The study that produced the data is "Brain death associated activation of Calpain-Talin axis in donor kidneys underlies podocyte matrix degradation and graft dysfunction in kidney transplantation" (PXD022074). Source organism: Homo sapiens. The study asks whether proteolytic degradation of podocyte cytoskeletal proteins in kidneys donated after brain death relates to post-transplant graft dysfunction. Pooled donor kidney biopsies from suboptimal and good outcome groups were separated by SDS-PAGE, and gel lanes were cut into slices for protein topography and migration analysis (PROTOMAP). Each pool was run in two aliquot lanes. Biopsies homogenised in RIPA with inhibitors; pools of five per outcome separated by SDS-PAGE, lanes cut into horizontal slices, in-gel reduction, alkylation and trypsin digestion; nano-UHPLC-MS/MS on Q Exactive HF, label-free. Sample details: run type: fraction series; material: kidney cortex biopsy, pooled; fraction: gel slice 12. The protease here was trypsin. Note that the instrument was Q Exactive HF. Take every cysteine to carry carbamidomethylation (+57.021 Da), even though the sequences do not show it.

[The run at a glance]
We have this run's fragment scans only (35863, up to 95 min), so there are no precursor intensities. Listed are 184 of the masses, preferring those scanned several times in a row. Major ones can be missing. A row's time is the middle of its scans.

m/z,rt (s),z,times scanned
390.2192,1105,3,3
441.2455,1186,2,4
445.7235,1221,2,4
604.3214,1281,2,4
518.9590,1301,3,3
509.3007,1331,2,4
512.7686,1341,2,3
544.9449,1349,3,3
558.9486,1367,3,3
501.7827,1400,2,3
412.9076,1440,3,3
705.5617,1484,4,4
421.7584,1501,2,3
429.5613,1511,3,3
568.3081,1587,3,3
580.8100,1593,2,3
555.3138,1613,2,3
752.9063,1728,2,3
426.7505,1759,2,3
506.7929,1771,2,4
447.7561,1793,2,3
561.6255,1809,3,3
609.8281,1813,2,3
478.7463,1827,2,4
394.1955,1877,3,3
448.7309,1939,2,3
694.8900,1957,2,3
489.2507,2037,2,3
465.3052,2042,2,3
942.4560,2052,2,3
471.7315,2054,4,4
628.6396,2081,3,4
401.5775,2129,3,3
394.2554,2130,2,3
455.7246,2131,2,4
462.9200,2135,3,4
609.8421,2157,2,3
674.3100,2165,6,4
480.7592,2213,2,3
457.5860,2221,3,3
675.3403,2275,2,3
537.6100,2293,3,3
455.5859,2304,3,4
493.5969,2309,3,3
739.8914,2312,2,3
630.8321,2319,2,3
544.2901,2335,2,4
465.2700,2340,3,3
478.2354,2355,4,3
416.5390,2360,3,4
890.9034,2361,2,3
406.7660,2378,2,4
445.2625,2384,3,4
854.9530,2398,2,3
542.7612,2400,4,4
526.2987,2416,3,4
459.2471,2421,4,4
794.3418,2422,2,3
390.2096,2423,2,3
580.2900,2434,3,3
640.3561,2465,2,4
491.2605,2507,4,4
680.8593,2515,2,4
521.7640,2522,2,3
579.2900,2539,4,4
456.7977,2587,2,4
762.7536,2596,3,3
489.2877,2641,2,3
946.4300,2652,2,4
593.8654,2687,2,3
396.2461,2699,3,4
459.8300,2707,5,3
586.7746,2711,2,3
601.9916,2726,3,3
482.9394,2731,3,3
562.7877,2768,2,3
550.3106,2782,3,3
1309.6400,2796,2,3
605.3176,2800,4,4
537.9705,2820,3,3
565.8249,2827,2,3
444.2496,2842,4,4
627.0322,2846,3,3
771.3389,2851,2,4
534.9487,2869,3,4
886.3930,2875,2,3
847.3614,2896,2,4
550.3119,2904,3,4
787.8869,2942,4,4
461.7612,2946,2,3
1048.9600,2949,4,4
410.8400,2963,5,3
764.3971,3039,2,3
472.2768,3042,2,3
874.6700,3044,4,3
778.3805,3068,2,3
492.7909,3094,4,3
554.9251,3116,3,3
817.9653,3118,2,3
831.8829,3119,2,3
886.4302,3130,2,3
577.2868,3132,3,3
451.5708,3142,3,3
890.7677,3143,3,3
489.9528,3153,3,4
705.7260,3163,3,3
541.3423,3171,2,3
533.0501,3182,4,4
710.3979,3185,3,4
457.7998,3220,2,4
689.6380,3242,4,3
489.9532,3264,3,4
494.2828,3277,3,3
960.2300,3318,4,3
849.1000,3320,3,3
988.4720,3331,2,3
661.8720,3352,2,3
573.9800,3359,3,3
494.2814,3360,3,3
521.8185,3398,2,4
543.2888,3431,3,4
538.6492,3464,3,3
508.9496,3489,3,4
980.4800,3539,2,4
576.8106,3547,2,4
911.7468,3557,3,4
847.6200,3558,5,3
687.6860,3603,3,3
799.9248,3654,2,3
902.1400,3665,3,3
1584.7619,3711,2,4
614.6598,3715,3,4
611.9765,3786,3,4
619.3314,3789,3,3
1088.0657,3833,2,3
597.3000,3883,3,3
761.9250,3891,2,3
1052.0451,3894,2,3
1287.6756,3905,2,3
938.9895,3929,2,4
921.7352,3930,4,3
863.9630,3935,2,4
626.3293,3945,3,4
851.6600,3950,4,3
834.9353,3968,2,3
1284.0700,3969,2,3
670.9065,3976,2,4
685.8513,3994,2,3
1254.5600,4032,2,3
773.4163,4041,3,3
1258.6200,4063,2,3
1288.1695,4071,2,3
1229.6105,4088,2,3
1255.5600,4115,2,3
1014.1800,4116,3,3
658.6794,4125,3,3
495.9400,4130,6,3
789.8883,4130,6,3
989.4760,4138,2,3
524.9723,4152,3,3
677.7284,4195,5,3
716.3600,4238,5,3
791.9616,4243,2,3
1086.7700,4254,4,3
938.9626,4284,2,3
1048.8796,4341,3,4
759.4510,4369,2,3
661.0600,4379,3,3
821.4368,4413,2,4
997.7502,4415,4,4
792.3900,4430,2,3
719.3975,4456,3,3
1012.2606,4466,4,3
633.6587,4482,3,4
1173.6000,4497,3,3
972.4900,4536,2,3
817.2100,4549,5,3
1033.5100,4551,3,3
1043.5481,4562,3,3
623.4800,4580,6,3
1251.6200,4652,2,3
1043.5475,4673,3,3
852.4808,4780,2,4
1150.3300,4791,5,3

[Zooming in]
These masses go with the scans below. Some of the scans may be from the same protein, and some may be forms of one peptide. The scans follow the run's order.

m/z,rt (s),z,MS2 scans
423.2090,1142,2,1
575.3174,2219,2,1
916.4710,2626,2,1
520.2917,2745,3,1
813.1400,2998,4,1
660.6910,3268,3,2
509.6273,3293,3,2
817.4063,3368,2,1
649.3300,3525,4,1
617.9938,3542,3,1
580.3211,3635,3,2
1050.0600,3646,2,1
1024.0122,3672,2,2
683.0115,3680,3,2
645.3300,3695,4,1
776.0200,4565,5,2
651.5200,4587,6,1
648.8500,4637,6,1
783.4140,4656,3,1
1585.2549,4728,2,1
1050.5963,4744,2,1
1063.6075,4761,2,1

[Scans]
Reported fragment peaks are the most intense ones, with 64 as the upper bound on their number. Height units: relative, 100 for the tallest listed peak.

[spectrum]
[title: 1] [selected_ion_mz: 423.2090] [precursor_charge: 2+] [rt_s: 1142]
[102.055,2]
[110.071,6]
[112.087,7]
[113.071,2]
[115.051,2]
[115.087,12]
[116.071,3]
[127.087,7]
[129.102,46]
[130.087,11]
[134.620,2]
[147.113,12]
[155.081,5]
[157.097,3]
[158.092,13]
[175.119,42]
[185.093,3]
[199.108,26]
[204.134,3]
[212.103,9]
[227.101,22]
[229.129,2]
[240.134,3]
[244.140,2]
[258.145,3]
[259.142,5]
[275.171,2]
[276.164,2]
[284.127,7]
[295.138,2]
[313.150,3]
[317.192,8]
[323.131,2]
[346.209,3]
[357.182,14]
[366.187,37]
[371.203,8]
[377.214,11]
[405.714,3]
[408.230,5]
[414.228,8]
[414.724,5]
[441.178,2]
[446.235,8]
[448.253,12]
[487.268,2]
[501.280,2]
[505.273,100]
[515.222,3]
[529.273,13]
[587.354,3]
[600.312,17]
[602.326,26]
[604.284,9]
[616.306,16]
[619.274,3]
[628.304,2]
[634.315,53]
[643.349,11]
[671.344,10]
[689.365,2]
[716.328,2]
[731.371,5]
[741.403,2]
Top hit: GGPEGATTR - very high, 99%
Ion assignments:
m/z 102.06: immonium E
m/z 112.09: immonium R-NH3
m/z 115.05: b2
m/z 127.09: int(GP-CO)
m/z 155.08: int(GP)
m/z 158.09: y1-NH3
m/z 175.12: y1
m/z 199.11: int(PE-CO)
m/z 212.10: b3
m/z 227.10: int(PE)
m/z 259.14: y2-NH3
m/z 276.16: y2
m/z 323.13: b4-H2O
m/z 357.18: y7-H2O(2+)
m/z 366.19: y7(2+)
m/z 377.21: y3
m/z 448.25: y4
m/z 487.27: y5-H2O
m/z 505.27: y5
m/z 616.31: y6-H2O
m/z 634.32: y6
m/z 731.37: y7
Probably mixed in: SRGVEAAR (2+, m/z 423.23): b2 244.14, y3 317.19, y4 446.24, b5 529.27, b6 600.31, y6 602.33, b7 671.34

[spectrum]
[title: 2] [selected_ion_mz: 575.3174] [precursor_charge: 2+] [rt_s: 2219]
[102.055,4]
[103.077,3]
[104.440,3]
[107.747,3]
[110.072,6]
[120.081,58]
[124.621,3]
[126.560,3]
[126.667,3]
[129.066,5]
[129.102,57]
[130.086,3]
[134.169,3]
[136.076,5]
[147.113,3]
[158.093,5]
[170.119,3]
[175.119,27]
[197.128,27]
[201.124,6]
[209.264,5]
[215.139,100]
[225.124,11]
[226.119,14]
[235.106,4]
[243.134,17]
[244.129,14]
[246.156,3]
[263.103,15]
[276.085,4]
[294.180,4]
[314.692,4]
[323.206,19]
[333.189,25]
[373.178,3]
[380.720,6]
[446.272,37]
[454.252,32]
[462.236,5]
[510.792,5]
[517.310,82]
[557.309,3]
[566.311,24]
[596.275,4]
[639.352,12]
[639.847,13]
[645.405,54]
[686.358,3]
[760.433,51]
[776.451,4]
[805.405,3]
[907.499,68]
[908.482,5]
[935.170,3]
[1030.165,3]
Top hit: EIFDKAISAR - very high, 99%
Ion assignments:
m/z 102.06: a1
m/z 120.08: immonium F
m/z 158.09: y1-NH3
m/z 175.12: y1
m/z 201.12: int(IS)
m/z 215.14: a2
m/z 225.12: b2-H2O
m/z 235.11: int(FD-CO)
m/z 243.13: b2
m/z 244.13: int(DK)
m/z 246.16: y2
m/z 263.10: int(FD)
m/z 314.69: y6-NH3(2+)
m/z 323.21: y6(2+)
m/z 333.19: y3
m/z 380.72: y7(2+)
m/z 446.27: y4
m/z 454.25: y8(2+)
m/z 462.24: int(FDKA)
m/z 510.79: y9(2+)
m/z 517.31: y5
m/z 566.31: precursor-H2O(2+)
m/z 645.41: y6
m/z 686.36: b6-H2O
m/z 760.43: y7
m/z 907.50: y8

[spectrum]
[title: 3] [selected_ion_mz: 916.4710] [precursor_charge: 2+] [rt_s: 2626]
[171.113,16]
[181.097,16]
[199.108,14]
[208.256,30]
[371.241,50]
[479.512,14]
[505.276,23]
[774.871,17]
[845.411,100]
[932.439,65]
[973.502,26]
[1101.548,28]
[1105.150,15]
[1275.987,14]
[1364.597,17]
Top hit: GLLNDAFQKGGPEGATTR - high, 90%
Ion assignments:
m/z 171.11: b2
m/z 505.28: y5
m/z 774.87: y15(2+)
m/z 845.41: y9
m/z 973.50: y10

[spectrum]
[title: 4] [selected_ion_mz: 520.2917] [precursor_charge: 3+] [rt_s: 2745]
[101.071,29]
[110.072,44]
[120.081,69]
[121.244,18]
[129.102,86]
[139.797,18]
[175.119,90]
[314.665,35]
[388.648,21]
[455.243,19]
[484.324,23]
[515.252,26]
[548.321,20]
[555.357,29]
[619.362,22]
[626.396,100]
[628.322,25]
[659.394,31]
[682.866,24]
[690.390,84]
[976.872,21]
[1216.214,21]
Top hit: INRPM(+15.99)LQAALM(+15.99)LR - high, 90%
Ion assignments:
m/z 101.07: immonium Q
m/z 175.12: y1
m/z 314.67: b5(2+)
m/z 484.32: y4-CH4SO
m/z 548.32: y4
m/z 555.36: y5-CH4SO
m/z 619.36: y5
m/z 626.40: y6-CH4SO
m/z 628.32: b5
m/z 690.39: y6

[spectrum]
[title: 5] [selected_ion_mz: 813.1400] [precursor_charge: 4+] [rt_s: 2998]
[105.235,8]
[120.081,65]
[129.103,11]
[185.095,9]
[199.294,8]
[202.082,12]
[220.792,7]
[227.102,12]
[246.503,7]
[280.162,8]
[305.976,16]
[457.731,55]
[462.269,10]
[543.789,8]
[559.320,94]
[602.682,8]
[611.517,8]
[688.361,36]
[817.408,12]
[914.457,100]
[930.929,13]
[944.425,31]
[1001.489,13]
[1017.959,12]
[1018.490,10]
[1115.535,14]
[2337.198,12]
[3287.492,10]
Top hit: ASDESVLSM(+15.99)HKVCEAGGLFVNSPEEPSLSR at M+1 - high, 90%
Ion assignments:
m/z 120.08: immonium F
m/z 202.08: int(NS)
m/z 227.10: int(PE)
m/z 280.16: y5(2+)
m/z 457.73: y8(2+)
m/z 462.27: y4
m/z 559.32: y5
m/z 688.36: y6
m/z 817.41: y7
m/z 914.46: y8
m/z 944.43: b18(2+)
m/z 1001.49: y9
m/z 1017.96: b19(2+)
m/z 1115.54: y10

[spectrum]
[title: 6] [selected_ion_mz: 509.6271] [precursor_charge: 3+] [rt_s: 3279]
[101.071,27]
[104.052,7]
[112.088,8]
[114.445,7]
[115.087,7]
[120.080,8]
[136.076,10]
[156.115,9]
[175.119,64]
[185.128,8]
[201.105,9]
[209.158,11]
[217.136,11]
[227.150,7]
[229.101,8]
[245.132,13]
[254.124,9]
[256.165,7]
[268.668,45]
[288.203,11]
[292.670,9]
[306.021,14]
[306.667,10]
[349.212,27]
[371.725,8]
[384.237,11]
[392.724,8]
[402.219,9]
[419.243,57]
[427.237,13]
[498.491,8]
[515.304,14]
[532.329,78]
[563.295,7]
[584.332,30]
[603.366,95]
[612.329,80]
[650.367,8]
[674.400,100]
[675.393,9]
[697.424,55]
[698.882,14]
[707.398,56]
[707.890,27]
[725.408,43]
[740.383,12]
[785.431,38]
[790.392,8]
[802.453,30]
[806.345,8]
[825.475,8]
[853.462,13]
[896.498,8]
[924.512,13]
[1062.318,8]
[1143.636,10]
Top hit: INRPMLQAALMLR - very high, 99%
Ion assignments:
m/z 101.07: immonium Q
m/z 104.05: immonium M
m/z 112.09: immonium R-NH3
m/z 175.12: y1
m/z 185.13: int(AL)
m/z 201.11: int(PM-CO)
m/z 217.14: int(ML-CO)
m/z 229.10: int(PM)
m/z 245.13: int(ML)
m/z 256.17: int(AAL)
m/z 288.20: y2
m/z 306.67: b5(2+)
m/z 384.24: b3
m/z 402.22: y3-NH3
m/z 419.24: y3
m/z 427.24: b7(2+)
m/z 515.30: y4-NH3
m/z 532.33: y4
m/z 584.33: a5
m/z 603.37: y5
m/z 612.33: b5
m/z 650.37: y11(2+)
m/z 674.40: y6
m/z 698.88: y12-NH3(2+)
m/z 707.40: y12(2+)
m/z 725.41: b6
m/z 785.43: y7-NH3
m/z 802.45: y7
m/z 825.48: a7
m/z 853.46: b7
m/z 924.51: b8
m/z 1143.64: y10

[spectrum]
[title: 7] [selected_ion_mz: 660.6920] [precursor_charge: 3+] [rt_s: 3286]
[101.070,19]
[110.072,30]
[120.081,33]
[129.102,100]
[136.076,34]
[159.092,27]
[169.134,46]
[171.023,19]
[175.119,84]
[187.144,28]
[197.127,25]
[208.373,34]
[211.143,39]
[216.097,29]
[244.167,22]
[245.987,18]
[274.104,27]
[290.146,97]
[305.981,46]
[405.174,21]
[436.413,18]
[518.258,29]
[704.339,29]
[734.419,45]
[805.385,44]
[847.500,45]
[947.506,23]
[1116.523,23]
Top hit: KKGFTTAILTNTWLDDR - very high, 99%
Ion assignments:
m/z 120.08: immonium F
m/z 129.10: b2(2+)
m/z 159.09: immonium W
m/z 175.12: y1
m/z 216.10: int(TN)
m/z 290.15: y2
m/z 405.17: y3
m/z 518.26: y4
m/z 704.34: y5
m/z 734.42: b7
m/z 805.39: y6
m/z 847.50: b8

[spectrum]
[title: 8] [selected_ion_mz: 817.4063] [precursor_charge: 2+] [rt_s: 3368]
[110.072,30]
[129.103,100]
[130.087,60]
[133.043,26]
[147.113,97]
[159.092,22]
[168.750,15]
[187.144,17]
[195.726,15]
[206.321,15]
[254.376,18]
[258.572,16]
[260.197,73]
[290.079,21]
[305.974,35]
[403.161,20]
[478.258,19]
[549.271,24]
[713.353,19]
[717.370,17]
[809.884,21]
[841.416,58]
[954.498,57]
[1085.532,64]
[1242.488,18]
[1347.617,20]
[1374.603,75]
Top hit: AERDGLAQLMCELK - very high, 99%
Ion assignments:
m/z 129.10: y1-H2O
m/z 130.09: y1-NH3
m/z 133.04: immonium C(cam)
m/z 147.11: y1
m/z 260.20: y2
m/z 290.08: int(CE)
m/z 403.16: int(CEL)
m/z 549.27: y4
m/z 713.35: b7
m/z 717.37: y12(2+)
m/z 841.42: b8
m/z 954.50: b9
m/z 1085.53: b10
m/z 1374.60: b12

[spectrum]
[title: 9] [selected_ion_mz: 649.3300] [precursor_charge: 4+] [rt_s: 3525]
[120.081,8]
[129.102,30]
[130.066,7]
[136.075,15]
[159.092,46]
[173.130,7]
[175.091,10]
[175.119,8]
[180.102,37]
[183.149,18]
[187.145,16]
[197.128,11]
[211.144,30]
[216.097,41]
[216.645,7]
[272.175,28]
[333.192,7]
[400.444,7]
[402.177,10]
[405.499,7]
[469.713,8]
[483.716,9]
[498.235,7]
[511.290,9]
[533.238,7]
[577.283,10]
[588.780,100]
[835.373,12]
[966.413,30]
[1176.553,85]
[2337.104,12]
Top hit: LM(+15.99)KGEITLSQWIPLMEENCRK at M+2 - low, 55%
Ion assignments:
m/z 129.10: y1-H2O
m/z 159.09: immonium W
m/z 183.15: int(IP-CO)
m/z 197.13: b2-CH4SO
m/z 211.14: int(IP)
m/z 216.10: int(SQ)
m/z 402.18: int(SQW)
m/z 483.72: y7(2+)
m/z 511.29: b5-CH4SO
m/z 577.28: y4
m/z 588.78: y9(2+)
m/z 835.37: y6
m/z 966.41: y7
m/z 1176.55: y9

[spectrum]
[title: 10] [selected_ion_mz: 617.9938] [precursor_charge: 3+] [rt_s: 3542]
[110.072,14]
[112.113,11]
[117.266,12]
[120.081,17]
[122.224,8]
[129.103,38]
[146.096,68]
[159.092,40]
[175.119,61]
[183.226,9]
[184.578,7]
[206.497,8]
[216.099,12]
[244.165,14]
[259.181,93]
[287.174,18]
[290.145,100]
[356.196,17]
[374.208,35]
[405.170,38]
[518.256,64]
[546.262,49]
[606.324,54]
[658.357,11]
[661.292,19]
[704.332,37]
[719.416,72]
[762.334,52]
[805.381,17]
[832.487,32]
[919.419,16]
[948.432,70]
Compared with scan 7, the neutral mass is about 128.09 Da lighter. Shared peaks include scan 7's y1, y2, y3, y4, y5 and y6. Moved by the same mass: scan 7's b7 to 606.32 (b6 here), b8 to 719.42 (b7 here).
Top hit: KGFTTAILTNTWLDDR - very high, 99%
Ion assignments:
m/z 120.08: immonium F
m/z 159.09: immonium W
m/z 175.12: y1
m/z 216.10: int(TN)
m/z 290.15: y2
m/z 405.17: y3
m/z 518.26: y4
m/z 606.32: b6
m/z 704.33: y5
m/z 719.42: b7
m/z 805.38: y6
m/z 832.49: b8
m/z 919.42: y7

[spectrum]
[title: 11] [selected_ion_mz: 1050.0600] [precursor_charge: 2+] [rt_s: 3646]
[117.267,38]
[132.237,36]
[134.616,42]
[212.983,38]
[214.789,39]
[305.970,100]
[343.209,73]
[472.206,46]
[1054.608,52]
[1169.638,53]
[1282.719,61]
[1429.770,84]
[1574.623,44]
Top hit: ASPSEVVFLDDIGANLKPAR - high, 90%
Ion assignments:
m/z 343.21: y3
m/z 472.21: b5
m/z 1054.61: y10
m/z 1169.64: y11
m/z 1282.72: y12
m/z 1429.77: y13

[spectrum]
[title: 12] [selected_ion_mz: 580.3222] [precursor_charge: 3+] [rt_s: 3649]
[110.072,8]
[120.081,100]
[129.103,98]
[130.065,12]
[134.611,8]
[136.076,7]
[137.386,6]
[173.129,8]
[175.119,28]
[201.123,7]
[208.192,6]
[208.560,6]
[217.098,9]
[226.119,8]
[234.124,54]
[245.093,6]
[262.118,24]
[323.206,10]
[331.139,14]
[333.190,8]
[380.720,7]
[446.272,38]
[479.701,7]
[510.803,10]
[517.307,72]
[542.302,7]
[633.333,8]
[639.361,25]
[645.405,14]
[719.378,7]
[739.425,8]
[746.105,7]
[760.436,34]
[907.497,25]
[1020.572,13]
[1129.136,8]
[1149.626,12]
Relative to scan 2, the neutral mass is about 589.32 Da heavier. Recurring here: scan 2's y4, y5, y6, y6(2+), y7, y7(2+), y8 and y9(2+).
Top hit: NFSIKEIFDKAISAR - very high, 99%
Ion assignments:
m/z 120.08: immonium F
m/z 173.13: int(SI-CO)
m/z 175.12: y1
m/z 201.12: int(SI)
m/z 234.12: a2
m/z 245.09: b2-NH3
m/z 262.12: b2
m/z 323.21: y6(2+)
m/z 331.14: b3-H2O
m/z 333.19: y3
m/z 380.72: y7(2+)
m/z 446.27: y4
m/z 510.80: y9(2+)
m/z 517.31: y5
m/z 639.36: y11(2+)
m/z 645.41: y6
m/z 719.38: b6
m/z 739.43: y13(2+)
m/z 760.44: y7
m/z 907.50: y8
m/z 1020.57: y9
m/z 1149.63: y10

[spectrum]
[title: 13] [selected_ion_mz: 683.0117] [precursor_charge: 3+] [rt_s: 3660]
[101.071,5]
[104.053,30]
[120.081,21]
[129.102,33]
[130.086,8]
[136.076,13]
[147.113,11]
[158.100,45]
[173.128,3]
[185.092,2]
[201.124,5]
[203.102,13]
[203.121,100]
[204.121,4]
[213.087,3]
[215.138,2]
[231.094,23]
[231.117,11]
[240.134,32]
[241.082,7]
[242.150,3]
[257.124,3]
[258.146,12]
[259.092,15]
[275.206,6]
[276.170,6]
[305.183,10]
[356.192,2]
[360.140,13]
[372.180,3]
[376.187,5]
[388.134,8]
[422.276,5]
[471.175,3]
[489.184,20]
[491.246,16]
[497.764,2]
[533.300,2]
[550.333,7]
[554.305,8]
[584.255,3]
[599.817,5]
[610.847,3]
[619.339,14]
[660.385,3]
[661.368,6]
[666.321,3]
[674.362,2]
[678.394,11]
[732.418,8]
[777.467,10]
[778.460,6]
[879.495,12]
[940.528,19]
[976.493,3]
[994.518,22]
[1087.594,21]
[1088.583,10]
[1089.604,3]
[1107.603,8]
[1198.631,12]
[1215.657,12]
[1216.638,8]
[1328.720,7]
Top hit: MVTEEEIQFYVQQFKK - very high, 99%
Ion assignments:
m/z 101.07: immonium Q
m/z 104.05: immonium M
m/z 120.08: immonium F
m/z 129.10: y1-H2O
m/z 130.09: y1-NH3
m/z 136.08: immonium Y
m/z 147.11: y1
m/z 173.13: int(VT-CO)
m/z 201.12: int(VT)
m/z 203.12: a2
m/z 231.12: b2
m/z 241.08: int(EE-H2O)
m/z 242.15: int(IQ)
m/z 257.12: int(QQ)
m/z 259.09: int(EE)
m/z 275.21: y2
m/z 276.17: int(FK)
m/z 356.19: int(VQQ)
m/z 360.14: int(TEE)
m/z 372.18: int(EEI)
m/z 388.13: int(EEE)
m/z 422.28: y3
m/z 489.18: int(TEEE)
m/z 533.30: y4-NH3
m/z 550.33: y4
m/z 599.82: y9-NH3(2+)
m/z 661.37: y5-NH3
m/z 678.39: y5
m/z 777.47: y6
m/z 940.53: y7
m/z 1087.59: y8
m/z 1198.63: y9-NH3
m/z 1215.66: y9
m/z 1328.72: y10
Probably mixed in: GSLLDFLKGETGK (2+, m/z 682.87): b3 258.15, y3 305.18, y5 491.25, y6 619.34, y8 879.50, y9 994.52, y10 1107.60

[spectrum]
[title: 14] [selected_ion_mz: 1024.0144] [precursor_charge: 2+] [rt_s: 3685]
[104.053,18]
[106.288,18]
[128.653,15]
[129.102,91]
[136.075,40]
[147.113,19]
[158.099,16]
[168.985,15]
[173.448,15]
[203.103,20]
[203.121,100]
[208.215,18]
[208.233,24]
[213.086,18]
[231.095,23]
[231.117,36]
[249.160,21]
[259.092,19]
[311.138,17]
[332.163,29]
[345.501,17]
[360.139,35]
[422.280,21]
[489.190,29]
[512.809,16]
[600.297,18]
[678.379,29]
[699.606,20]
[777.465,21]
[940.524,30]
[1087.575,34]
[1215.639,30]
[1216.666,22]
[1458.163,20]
The same neutral mass as scan 13, in a different charge state and at about the same time. The peaks in common include scan 13's b2, y1, y3, y6, y7, y8 and y9.
Top hit: MVTEEEIQFYVQQFKK - very high, 99%
Ion assignments:
m/z 104.05: immonium M
m/z 129.10: y1-H2O
m/z 136.08: immonium Y
m/z 147.11: y1
m/z 203.12: a2
m/z 231.12: b2
m/z 259.09: int(EE)
m/z 311.14: int(FY)
m/z 332.16: b3
m/z 360.14: int(TEE)
m/z 422.28: y3
m/z 777.47: y6
m/z 940.52: y7
m/z 1087.58: y8
m/z 1215.64: y9

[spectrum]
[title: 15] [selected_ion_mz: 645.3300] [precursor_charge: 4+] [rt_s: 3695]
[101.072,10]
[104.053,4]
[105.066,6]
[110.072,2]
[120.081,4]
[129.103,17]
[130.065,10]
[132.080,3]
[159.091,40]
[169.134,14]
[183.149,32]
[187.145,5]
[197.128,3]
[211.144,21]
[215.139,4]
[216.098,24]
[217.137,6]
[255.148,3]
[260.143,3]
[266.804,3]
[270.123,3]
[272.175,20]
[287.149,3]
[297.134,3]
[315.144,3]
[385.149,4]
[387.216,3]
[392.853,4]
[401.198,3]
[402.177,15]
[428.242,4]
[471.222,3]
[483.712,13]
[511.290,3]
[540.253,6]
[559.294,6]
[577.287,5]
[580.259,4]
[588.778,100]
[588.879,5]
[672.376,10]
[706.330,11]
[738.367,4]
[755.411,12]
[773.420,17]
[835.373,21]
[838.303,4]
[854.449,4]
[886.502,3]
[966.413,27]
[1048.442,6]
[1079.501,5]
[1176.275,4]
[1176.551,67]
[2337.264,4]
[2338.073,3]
Top hit: LMKGEITLSQWIPLMEENCRK at M+2 - high, 85%; alternatively LMKGEITLSQ(+0.98)WIPLMEENCRK at M+1 - very low, 15%
A deamidated peptide is hard to tell from a heavier isotope of the unmodified one.
Ion assignments for the leading candidate:
m/z 101.07: immonium Q
m/z 104.05: immonium M
m/z 129.10: y1-H2O
m/z 159.09: immonium W
m/z 183.15: int(IP-CO)
m/z 187.15: int(IT-CO)
m/z 197.13: int(IT-H2O)
m/z 211.14: int(IP)
m/z 215.14: int(IT)
m/z 216.10: int(SQ)
m/z 217.14: a2
m/z 260.14: int(MK)
m/z 287.15: int(QW-CO)
m/z 315.14: int(QW)
m/z 387.22: b7(2+)
m/z 392.85: y9(3+)
m/z 402.18: int(SQW)
m/z 483.71: y7(2+)
m/z 540.25: y8(2+)
m/z 559.29: b5
m/z 577.29: y4
m/z 580.26: y9-NH3(2+)
m/z 588.78: y9(2+)
m/z 672.38: b6
m/z 706.33: y5
m/z 738.37: y11(2+)
m/z 755.41: b7-H2O
m/z 773.42: b7
m/z 835.37: y6
m/z 886.50: b8
m/z 966.41: y7
m/z 1079.50: y8
m/z 1176.55: y9

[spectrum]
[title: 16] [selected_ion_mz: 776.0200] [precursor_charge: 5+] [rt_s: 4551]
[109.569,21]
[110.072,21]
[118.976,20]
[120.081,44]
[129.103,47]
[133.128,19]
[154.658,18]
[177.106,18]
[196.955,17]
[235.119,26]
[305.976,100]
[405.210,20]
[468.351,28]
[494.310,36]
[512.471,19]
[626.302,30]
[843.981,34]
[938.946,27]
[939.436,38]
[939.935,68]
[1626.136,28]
Top hit: KILIPALM(+15.99)VTAEKDFVLVPQMSQHMEDWIPHLK at M+2 - low, 55%
Ion assignments:
m/z 110.07: immonium H
m/z 120.08: immonium F
m/z 129.10: y1-H2O
m/z 468.35: b4
m/z 494.31: y4
m/z 626.30: y15(3+)
m/z 843.98: b15(2+)
m/z 938.95: y15(2+)

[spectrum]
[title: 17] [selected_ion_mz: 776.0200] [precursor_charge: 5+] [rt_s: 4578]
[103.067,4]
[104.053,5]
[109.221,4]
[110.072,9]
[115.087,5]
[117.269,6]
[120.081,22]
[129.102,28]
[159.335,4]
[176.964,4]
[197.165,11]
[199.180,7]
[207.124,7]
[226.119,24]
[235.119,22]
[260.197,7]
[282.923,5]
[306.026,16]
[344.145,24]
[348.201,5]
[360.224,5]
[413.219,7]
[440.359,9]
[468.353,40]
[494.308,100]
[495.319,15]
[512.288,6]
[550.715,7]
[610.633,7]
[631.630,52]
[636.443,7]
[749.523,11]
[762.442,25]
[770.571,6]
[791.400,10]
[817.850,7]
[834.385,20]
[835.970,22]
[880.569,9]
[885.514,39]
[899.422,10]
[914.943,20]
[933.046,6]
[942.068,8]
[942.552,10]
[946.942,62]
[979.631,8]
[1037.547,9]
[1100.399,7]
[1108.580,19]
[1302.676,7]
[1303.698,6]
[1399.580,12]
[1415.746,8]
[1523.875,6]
Top hit: KILIPALMVTAEKDFVLVPQMSQHM(+15.99)EDWIPHLK at M+2 - low, 55%; alternatively KILIPALMVTAEKDFVLVPQM(+15.99)SQHMEDWIPHLK at M+2 - very low, 35%
The doubt is over which residue is modified.
Ion assignments for the leading candidate:
m/z 104.05: immonium M
m/z 110.07: immonium H
m/z 120.08: immonium F
m/z 129.10: y1-H2O
m/z 207.12: int(PH-CO)
m/z 226.12: int(PQ)
m/z 235.12: int(PH)
m/z 260.20: y2
m/z 348.20: int(IPH)
m/z 360.22: int(FVL)
m/z 413.22: int(PALM)
m/z 440.36: a4
m/z 468.35: b4
m/z 494.31: y4
m/z 512.29: int(PALMV)
m/z 631.63: y15(3+)
m/z 636.44: b6
m/z 749.52: b7
m/z 762.44: b14(2+)
m/z 834.39: y13(2+)
m/z 835.97: b15(2+)
m/z 880.57: b8
m/z 885.51: b16(2+)
m/z 914.94: y15-CH4SO(2+)
m/z 933.05: b17-H2O(2+)
m/z 942.07: b17(2+)
m/z 946.94: y15(2+)
m/z 979.63: b9
m/z 1037.55: y8
m/z 1523.88: b14

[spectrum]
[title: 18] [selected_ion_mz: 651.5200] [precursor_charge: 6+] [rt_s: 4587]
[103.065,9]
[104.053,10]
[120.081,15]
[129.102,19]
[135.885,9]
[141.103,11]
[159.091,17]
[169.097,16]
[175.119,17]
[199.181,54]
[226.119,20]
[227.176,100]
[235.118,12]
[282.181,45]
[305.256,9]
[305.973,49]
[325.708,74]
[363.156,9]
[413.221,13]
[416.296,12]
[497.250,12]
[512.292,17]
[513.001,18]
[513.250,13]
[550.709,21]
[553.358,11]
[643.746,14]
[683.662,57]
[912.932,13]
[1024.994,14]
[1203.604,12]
Top hit: ILIPALMVTAEKDFVLVPQMSQHM(+15.99)EDWIPHLKR at M+2 - very low, 30%; alternatively ILIPALMVTAEKDFVLVPQM(+15.99)SQHMEDWIPHLKR at M+2 - very low, 30%
The doubt is over which residue is modified.
Ion assignments for the leading candidate:
m/z 104.05: immonium M
m/z 120.08: immonium F
m/z 141.10: int(PA-CO)
m/z 159.09: immonium W
m/z 169.10: int(PA)
m/z 175.12: y1
m/z 199.18: a2
m/z 226.12: int(PQ)
m/z 227.18: b2
m/z 235.12: int(PH)
m/z 282.18: int(IPA)
m/z 325.71: y5(2+)
m/z 413.22: int(PALM)
m/z 416.30: y3
m/z 512.29: int(PALMV)
m/z 553.36: y4
m/z 683.66: y16(3+)
m/z 1024.99: y16(2+)

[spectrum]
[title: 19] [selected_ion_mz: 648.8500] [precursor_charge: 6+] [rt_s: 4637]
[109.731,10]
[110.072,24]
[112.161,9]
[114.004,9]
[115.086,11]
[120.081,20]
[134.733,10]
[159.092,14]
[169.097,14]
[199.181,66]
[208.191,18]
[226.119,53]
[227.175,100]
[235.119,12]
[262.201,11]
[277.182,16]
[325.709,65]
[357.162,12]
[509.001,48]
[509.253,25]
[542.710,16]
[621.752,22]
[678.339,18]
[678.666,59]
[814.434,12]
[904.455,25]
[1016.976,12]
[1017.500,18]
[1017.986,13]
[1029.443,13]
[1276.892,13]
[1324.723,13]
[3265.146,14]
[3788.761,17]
Top hit: ILIPALMVTAEKDFVLVPQ(+0.98)MSQHMEDWIPHLKR at M+1 - very low, 30%; alternatively ILIPALMVTAEKDFVLVPQMSQHMEDWIPHLKR at M+2 - very low, 20%; alternatively ILIPALMVTAEKDFVLVPQMSQ(+0.98)HMEDWIPHLKR at M+1 - very low, 5%
A deamidated peptide is hard to tell from a heavier isotope of the unmodified one.
Ion assignments for the leading candidate:
m/z 110.07: immonium H
m/z 120.08: immonium F
m/z 159.09: immonium W
m/z 169.10: int(PA)
m/z 199.18: a2
m/z 227.18: b2
m/z 235.12: int(PH)
m/z 277.18: y4(2+)
m/z 325.71: y5(2+)
m/z 678.67: y16(3+)
m/z 904.46: y14(2+)
m/z 1017.50: y16(2+)

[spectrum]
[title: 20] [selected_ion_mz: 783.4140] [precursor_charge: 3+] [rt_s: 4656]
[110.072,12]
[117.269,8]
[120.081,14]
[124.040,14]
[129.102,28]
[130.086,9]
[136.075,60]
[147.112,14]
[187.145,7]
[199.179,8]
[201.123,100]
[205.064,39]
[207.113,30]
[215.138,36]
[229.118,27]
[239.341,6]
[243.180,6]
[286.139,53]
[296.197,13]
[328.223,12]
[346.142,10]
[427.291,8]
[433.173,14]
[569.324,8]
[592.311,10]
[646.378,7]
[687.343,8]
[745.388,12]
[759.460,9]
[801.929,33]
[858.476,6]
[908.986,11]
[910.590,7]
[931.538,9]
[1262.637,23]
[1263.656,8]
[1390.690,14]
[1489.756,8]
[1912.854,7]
Top hit: DLGM(+15.99)VTILVQDTDTALKELEK - very high, 99%
Ion assignments:
m/z 129.10: y1-H2O
m/z 130.09: y1-NH3
m/z 147.11: y1
m/z 187.15: int(TI-CO)
m/z 201.12: a2
m/z 205.06: int(GM(+15.99))
m/z 215.14: int(TI)
m/z 229.12: b2
m/z 286.14: b3
m/z 328.22: int(TIL)
m/z 427.29: int(VTIL)
m/z 433.17: b4
m/z 646.38: y5
m/z 687.34: y12-NH3(2+)
m/z 745.39: y13(2+)
m/z 759.46: y6
m/z 801.93: y14(2+)
m/z 858.48: y15(2+)
m/z 908.99: y16(2+)
m/z 931.54: y8
m/z 1262.64: y11
m/z 1390.69: y12
m/z 1489.76: y13

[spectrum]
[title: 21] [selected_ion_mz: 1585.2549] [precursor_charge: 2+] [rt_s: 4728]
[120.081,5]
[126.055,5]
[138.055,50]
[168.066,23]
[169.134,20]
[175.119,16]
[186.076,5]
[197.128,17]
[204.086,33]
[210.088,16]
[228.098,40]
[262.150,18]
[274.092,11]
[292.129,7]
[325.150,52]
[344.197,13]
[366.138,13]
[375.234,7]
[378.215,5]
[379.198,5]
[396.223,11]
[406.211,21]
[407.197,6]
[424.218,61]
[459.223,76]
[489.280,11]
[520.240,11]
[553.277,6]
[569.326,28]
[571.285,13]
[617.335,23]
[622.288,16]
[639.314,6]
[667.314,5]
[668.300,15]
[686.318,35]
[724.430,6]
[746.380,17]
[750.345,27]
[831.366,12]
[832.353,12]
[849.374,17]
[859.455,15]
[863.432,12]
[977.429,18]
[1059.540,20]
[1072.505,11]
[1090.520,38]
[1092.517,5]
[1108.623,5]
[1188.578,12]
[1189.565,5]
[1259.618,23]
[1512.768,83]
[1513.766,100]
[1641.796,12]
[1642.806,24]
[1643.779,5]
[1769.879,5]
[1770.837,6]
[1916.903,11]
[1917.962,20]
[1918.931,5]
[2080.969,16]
Top hit: (+42.01)-ANPVFDYQLYFQEPGVAEAELEQNLSR - high, 90%
Ion assignments:
m/z 120.08: immonium F
m/z 169.13: int(PV-CO)
m/z 175.12: y1
m/z 197.13: int(PV)
m/z 210.09: b2-H2O
m/z 228.10: b2
m/z 262.15: y2
m/z 292.13: int(YQ)
m/z 325.15: b3
m/z 344.20: int(PVF)
m/z 375.23: y3
m/z 396.22: a4
m/z 406.21: b4-H2O
m/z 407.20: b4-NH3
m/z 424.22: b4
m/z 459.22: int(PVFD)
m/z 489.28: y4
m/z 520.24: int(DYQL)
m/z 553.28: b5-H2O
m/z 571.29: b5
m/z 617.34: y5
m/z 622.29: int(PVFDY)
m/z 668.30: b6-H2O
m/z 686.32: b6
m/z 746.38: y6
m/z 750.35: int(PVFDYQ)
m/z 831.37: b7-H2O
m/z 832.35: b7-NH3
m/z 849.37: b7
m/z 859.46: y7
m/z 977.43: b8
m/z 1059.54: y9
m/z 1072.51: b9-H2O
m/z 1090.52: b9
m/z 1188.58: y10
m/z 1259.62: y11
m/z 1512.77: y14
m/z 1513.77: y14 iso1
m/z 1641.80: y15
m/z 1642.81: y15 iso1
m/z 1769.88: y16

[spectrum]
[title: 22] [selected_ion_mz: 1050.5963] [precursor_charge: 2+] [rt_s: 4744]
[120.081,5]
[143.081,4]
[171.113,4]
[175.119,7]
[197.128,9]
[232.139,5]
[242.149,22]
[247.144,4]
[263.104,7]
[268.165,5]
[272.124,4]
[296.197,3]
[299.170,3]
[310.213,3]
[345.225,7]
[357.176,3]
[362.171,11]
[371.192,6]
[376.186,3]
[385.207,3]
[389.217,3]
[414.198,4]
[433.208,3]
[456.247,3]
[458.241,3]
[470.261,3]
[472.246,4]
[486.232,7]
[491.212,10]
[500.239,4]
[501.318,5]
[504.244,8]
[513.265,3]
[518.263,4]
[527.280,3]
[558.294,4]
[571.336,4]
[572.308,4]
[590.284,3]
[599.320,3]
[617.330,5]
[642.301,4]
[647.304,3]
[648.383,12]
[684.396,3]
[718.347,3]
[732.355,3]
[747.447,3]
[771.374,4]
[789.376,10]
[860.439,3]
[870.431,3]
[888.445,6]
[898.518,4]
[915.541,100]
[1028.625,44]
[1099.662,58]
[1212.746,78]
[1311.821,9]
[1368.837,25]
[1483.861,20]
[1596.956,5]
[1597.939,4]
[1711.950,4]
Top hit: AAVFDLDGVLALPAVFGVLGR - very high, 99%
Ion assignments:
m/z 120.08: immonium F
m/z 143.08: b2
m/z 171.11: int(AV)
m/z 175.12: y1
m/z 232.14: y2
m/z 242.15: b3
m/z 247.14: int(VF)
m/z 263.10: int(FD)
m/z 268.17: int(PAV)
m/z 272.12: int(DGV)
m/z 345.23: y3
m/z 362.17: int(VFD)
m/z 376.19: int(FDL)
m/z 385.21: int(LDGV)
m/z 389.22: b4
m/z 433.21: int(AVFD)
m/z 486.23: b5-H2O
m/z 491.21: int(FDLD)
m/z 501.32: y5
m/z 504.24: b5
m/z 599.32: b6-H2O
m/z 617.33: b6
m/z 648.38: y6
m/z 732.36: b7
m/z 747.45: y7
m/z 771.37: b8-H2O
m/z 789.38: b8
m/z 870.43: b9-H2O
m/z 888.45: b9
m/z 898.52: y9-NH3
m/z 915.54: y9
m/z 1028.63: y10
m/z 1099.66: y11
m/z 1212.75: y12
m/z 1311.82: y13
m/z 1368.84: y14
m/z 1483.86: y15
m/z 1596.96: y16

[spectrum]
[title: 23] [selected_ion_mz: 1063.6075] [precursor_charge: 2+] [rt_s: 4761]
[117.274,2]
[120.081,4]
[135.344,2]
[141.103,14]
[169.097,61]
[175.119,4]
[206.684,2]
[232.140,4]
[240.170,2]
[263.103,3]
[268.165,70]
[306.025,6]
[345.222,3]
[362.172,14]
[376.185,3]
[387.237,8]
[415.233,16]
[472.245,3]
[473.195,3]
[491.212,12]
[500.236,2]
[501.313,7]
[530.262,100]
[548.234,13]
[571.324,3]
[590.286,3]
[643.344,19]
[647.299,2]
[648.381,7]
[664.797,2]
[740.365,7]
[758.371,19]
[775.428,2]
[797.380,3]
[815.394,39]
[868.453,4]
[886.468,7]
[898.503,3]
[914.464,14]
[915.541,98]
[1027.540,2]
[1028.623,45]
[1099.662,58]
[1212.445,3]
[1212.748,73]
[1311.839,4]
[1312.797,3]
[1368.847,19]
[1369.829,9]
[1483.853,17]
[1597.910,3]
Compared with scan 22, this peptide measures about 26.02 Da heavier. The peaks in common include that scan's y5, y6, y9, y10, y11, y12, y14 and y15. Shifted by that mass: scan 22's b3 to 268.17, b4 to 415.23, b5 to 530.26, b6 to 643.34, b7 to 758.37.
Top hit: (+26.02)-AAVFDLDGVLALPAVFGVLGR - high, 90%
Ion assignments:
m/z 120.08: immonium F
m/z 141.10: a2
m/z 169.10: b2
m/z 175.12: y1
m/z 232.14: y2
m/z 240.17: a3
m/z 263.10: int(FD)
m/z 268.17: b3
m/z 345.22: y3
m/z 362.17: int(VFD)
m/z 376.19: int(FDL)
m/z 387.24: a4
m/z 415.23: b4
m/z 491.21: int(FDLD)
m/z 501.31: y5
m/z 530.26: b5
m/z 571.32: int(PAVFGV)
m/z 643.34: b6
m/z 648.38: y6
m/z 740.37: b7-H2O
m/z 758.37: b7
m/z 797.38: b8-H2O
m/z 815.39: b8
m/z 886.47: a9
m/z 914.46: b9
m/z 915.54: y9
m/z 1027.54: b10
m/z 1028.62: y10
m/z 1099.66: y11
m/z 1212.75: y12
m/z 1368.85: y14
m/z 1483.85: y15

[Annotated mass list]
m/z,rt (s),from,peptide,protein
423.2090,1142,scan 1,GGPEGATTR,EPHX2
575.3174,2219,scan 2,EIFDKAISAR,EPHX2
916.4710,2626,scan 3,GLLNDAFQKGGPEGATTR,EPHX2
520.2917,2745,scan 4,INRPM(+15.99)LQAALM(+15.99)LR,EPHX2
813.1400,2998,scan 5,ASDESVLSM(+15.99)HKVCEAGGLFVNSPEEPSLSR at M+1,EPHX2
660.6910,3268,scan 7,KKGFTTAILTNTWLDDR,EPHX2
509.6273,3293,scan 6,INRPMLQAALMLR,EPHX2
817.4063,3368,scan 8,AERDGLAQLMCELK,EPHX2
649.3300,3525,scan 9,LM(+15.99)KGEITLSQWIPLMEENCRK at M+2 (uncertain),"EPHX2, if the peptide is right"
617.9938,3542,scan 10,KGFTTAILTNTWLDDR,EPHX2
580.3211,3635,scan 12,NFSIKEIFDKAISAR,EPHX2
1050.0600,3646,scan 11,ASPSEVVFLDDIGANLKPAR,EPHX2
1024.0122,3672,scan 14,MVTEEEIQFYVQQFKK,EPHX2
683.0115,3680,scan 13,MVTEEEIQFYVQQFKK,EPHX2
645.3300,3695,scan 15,LMKGEITLSQWIPLMEENCRK at M+2,EPHX2
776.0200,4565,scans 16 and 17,KILIPALMVTAEKDFVLVPQMSQHM(+15.99)EDWIPHLK at M+2 (site uncertain),EPHX2
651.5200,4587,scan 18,ILIPALMVTAEKDFVLVPQMSQHM(+15.99)EDWIPHLKR at M+2 (only a guess),"EPHX2, if the peptide is right"
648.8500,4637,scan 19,ILIPALMVTAEKDFVLVPQ(+0.98)MSQHMEDWIPHLKR at M+1 (only a guess),"EPHX2, if the peptide is right"
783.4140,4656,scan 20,DLGM(+15.99)VTILVQDTDTALKELEK,EPHX2
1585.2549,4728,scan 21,(+42.01)-ANPVFDYQLYFQEPGVAEAELEQNLSR,EPHX2
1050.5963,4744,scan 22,AAVFDLDGVLALPAVFGVLGR,EPHX2
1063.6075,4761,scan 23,(+26.02)-AAVFDLDGVLALPAVFGVLGR,EPHX2

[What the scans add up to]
- Scans 1, 2, 3, 4, 5, 6, 7, 8, 10, 11, 12, 13, 14, 15, 17, 20, 21, 22 and 23: 16 peptides of Bifunctional epoxide hydrolase 2 (EPHX2, P34913). These scans cover residues 5-25, 35-73, 85-99, 101-144, 175-215, 377-403, 411-456 and 483-515 of its 555 residues. Scans 9, 16, 18 and 19 may belong here too.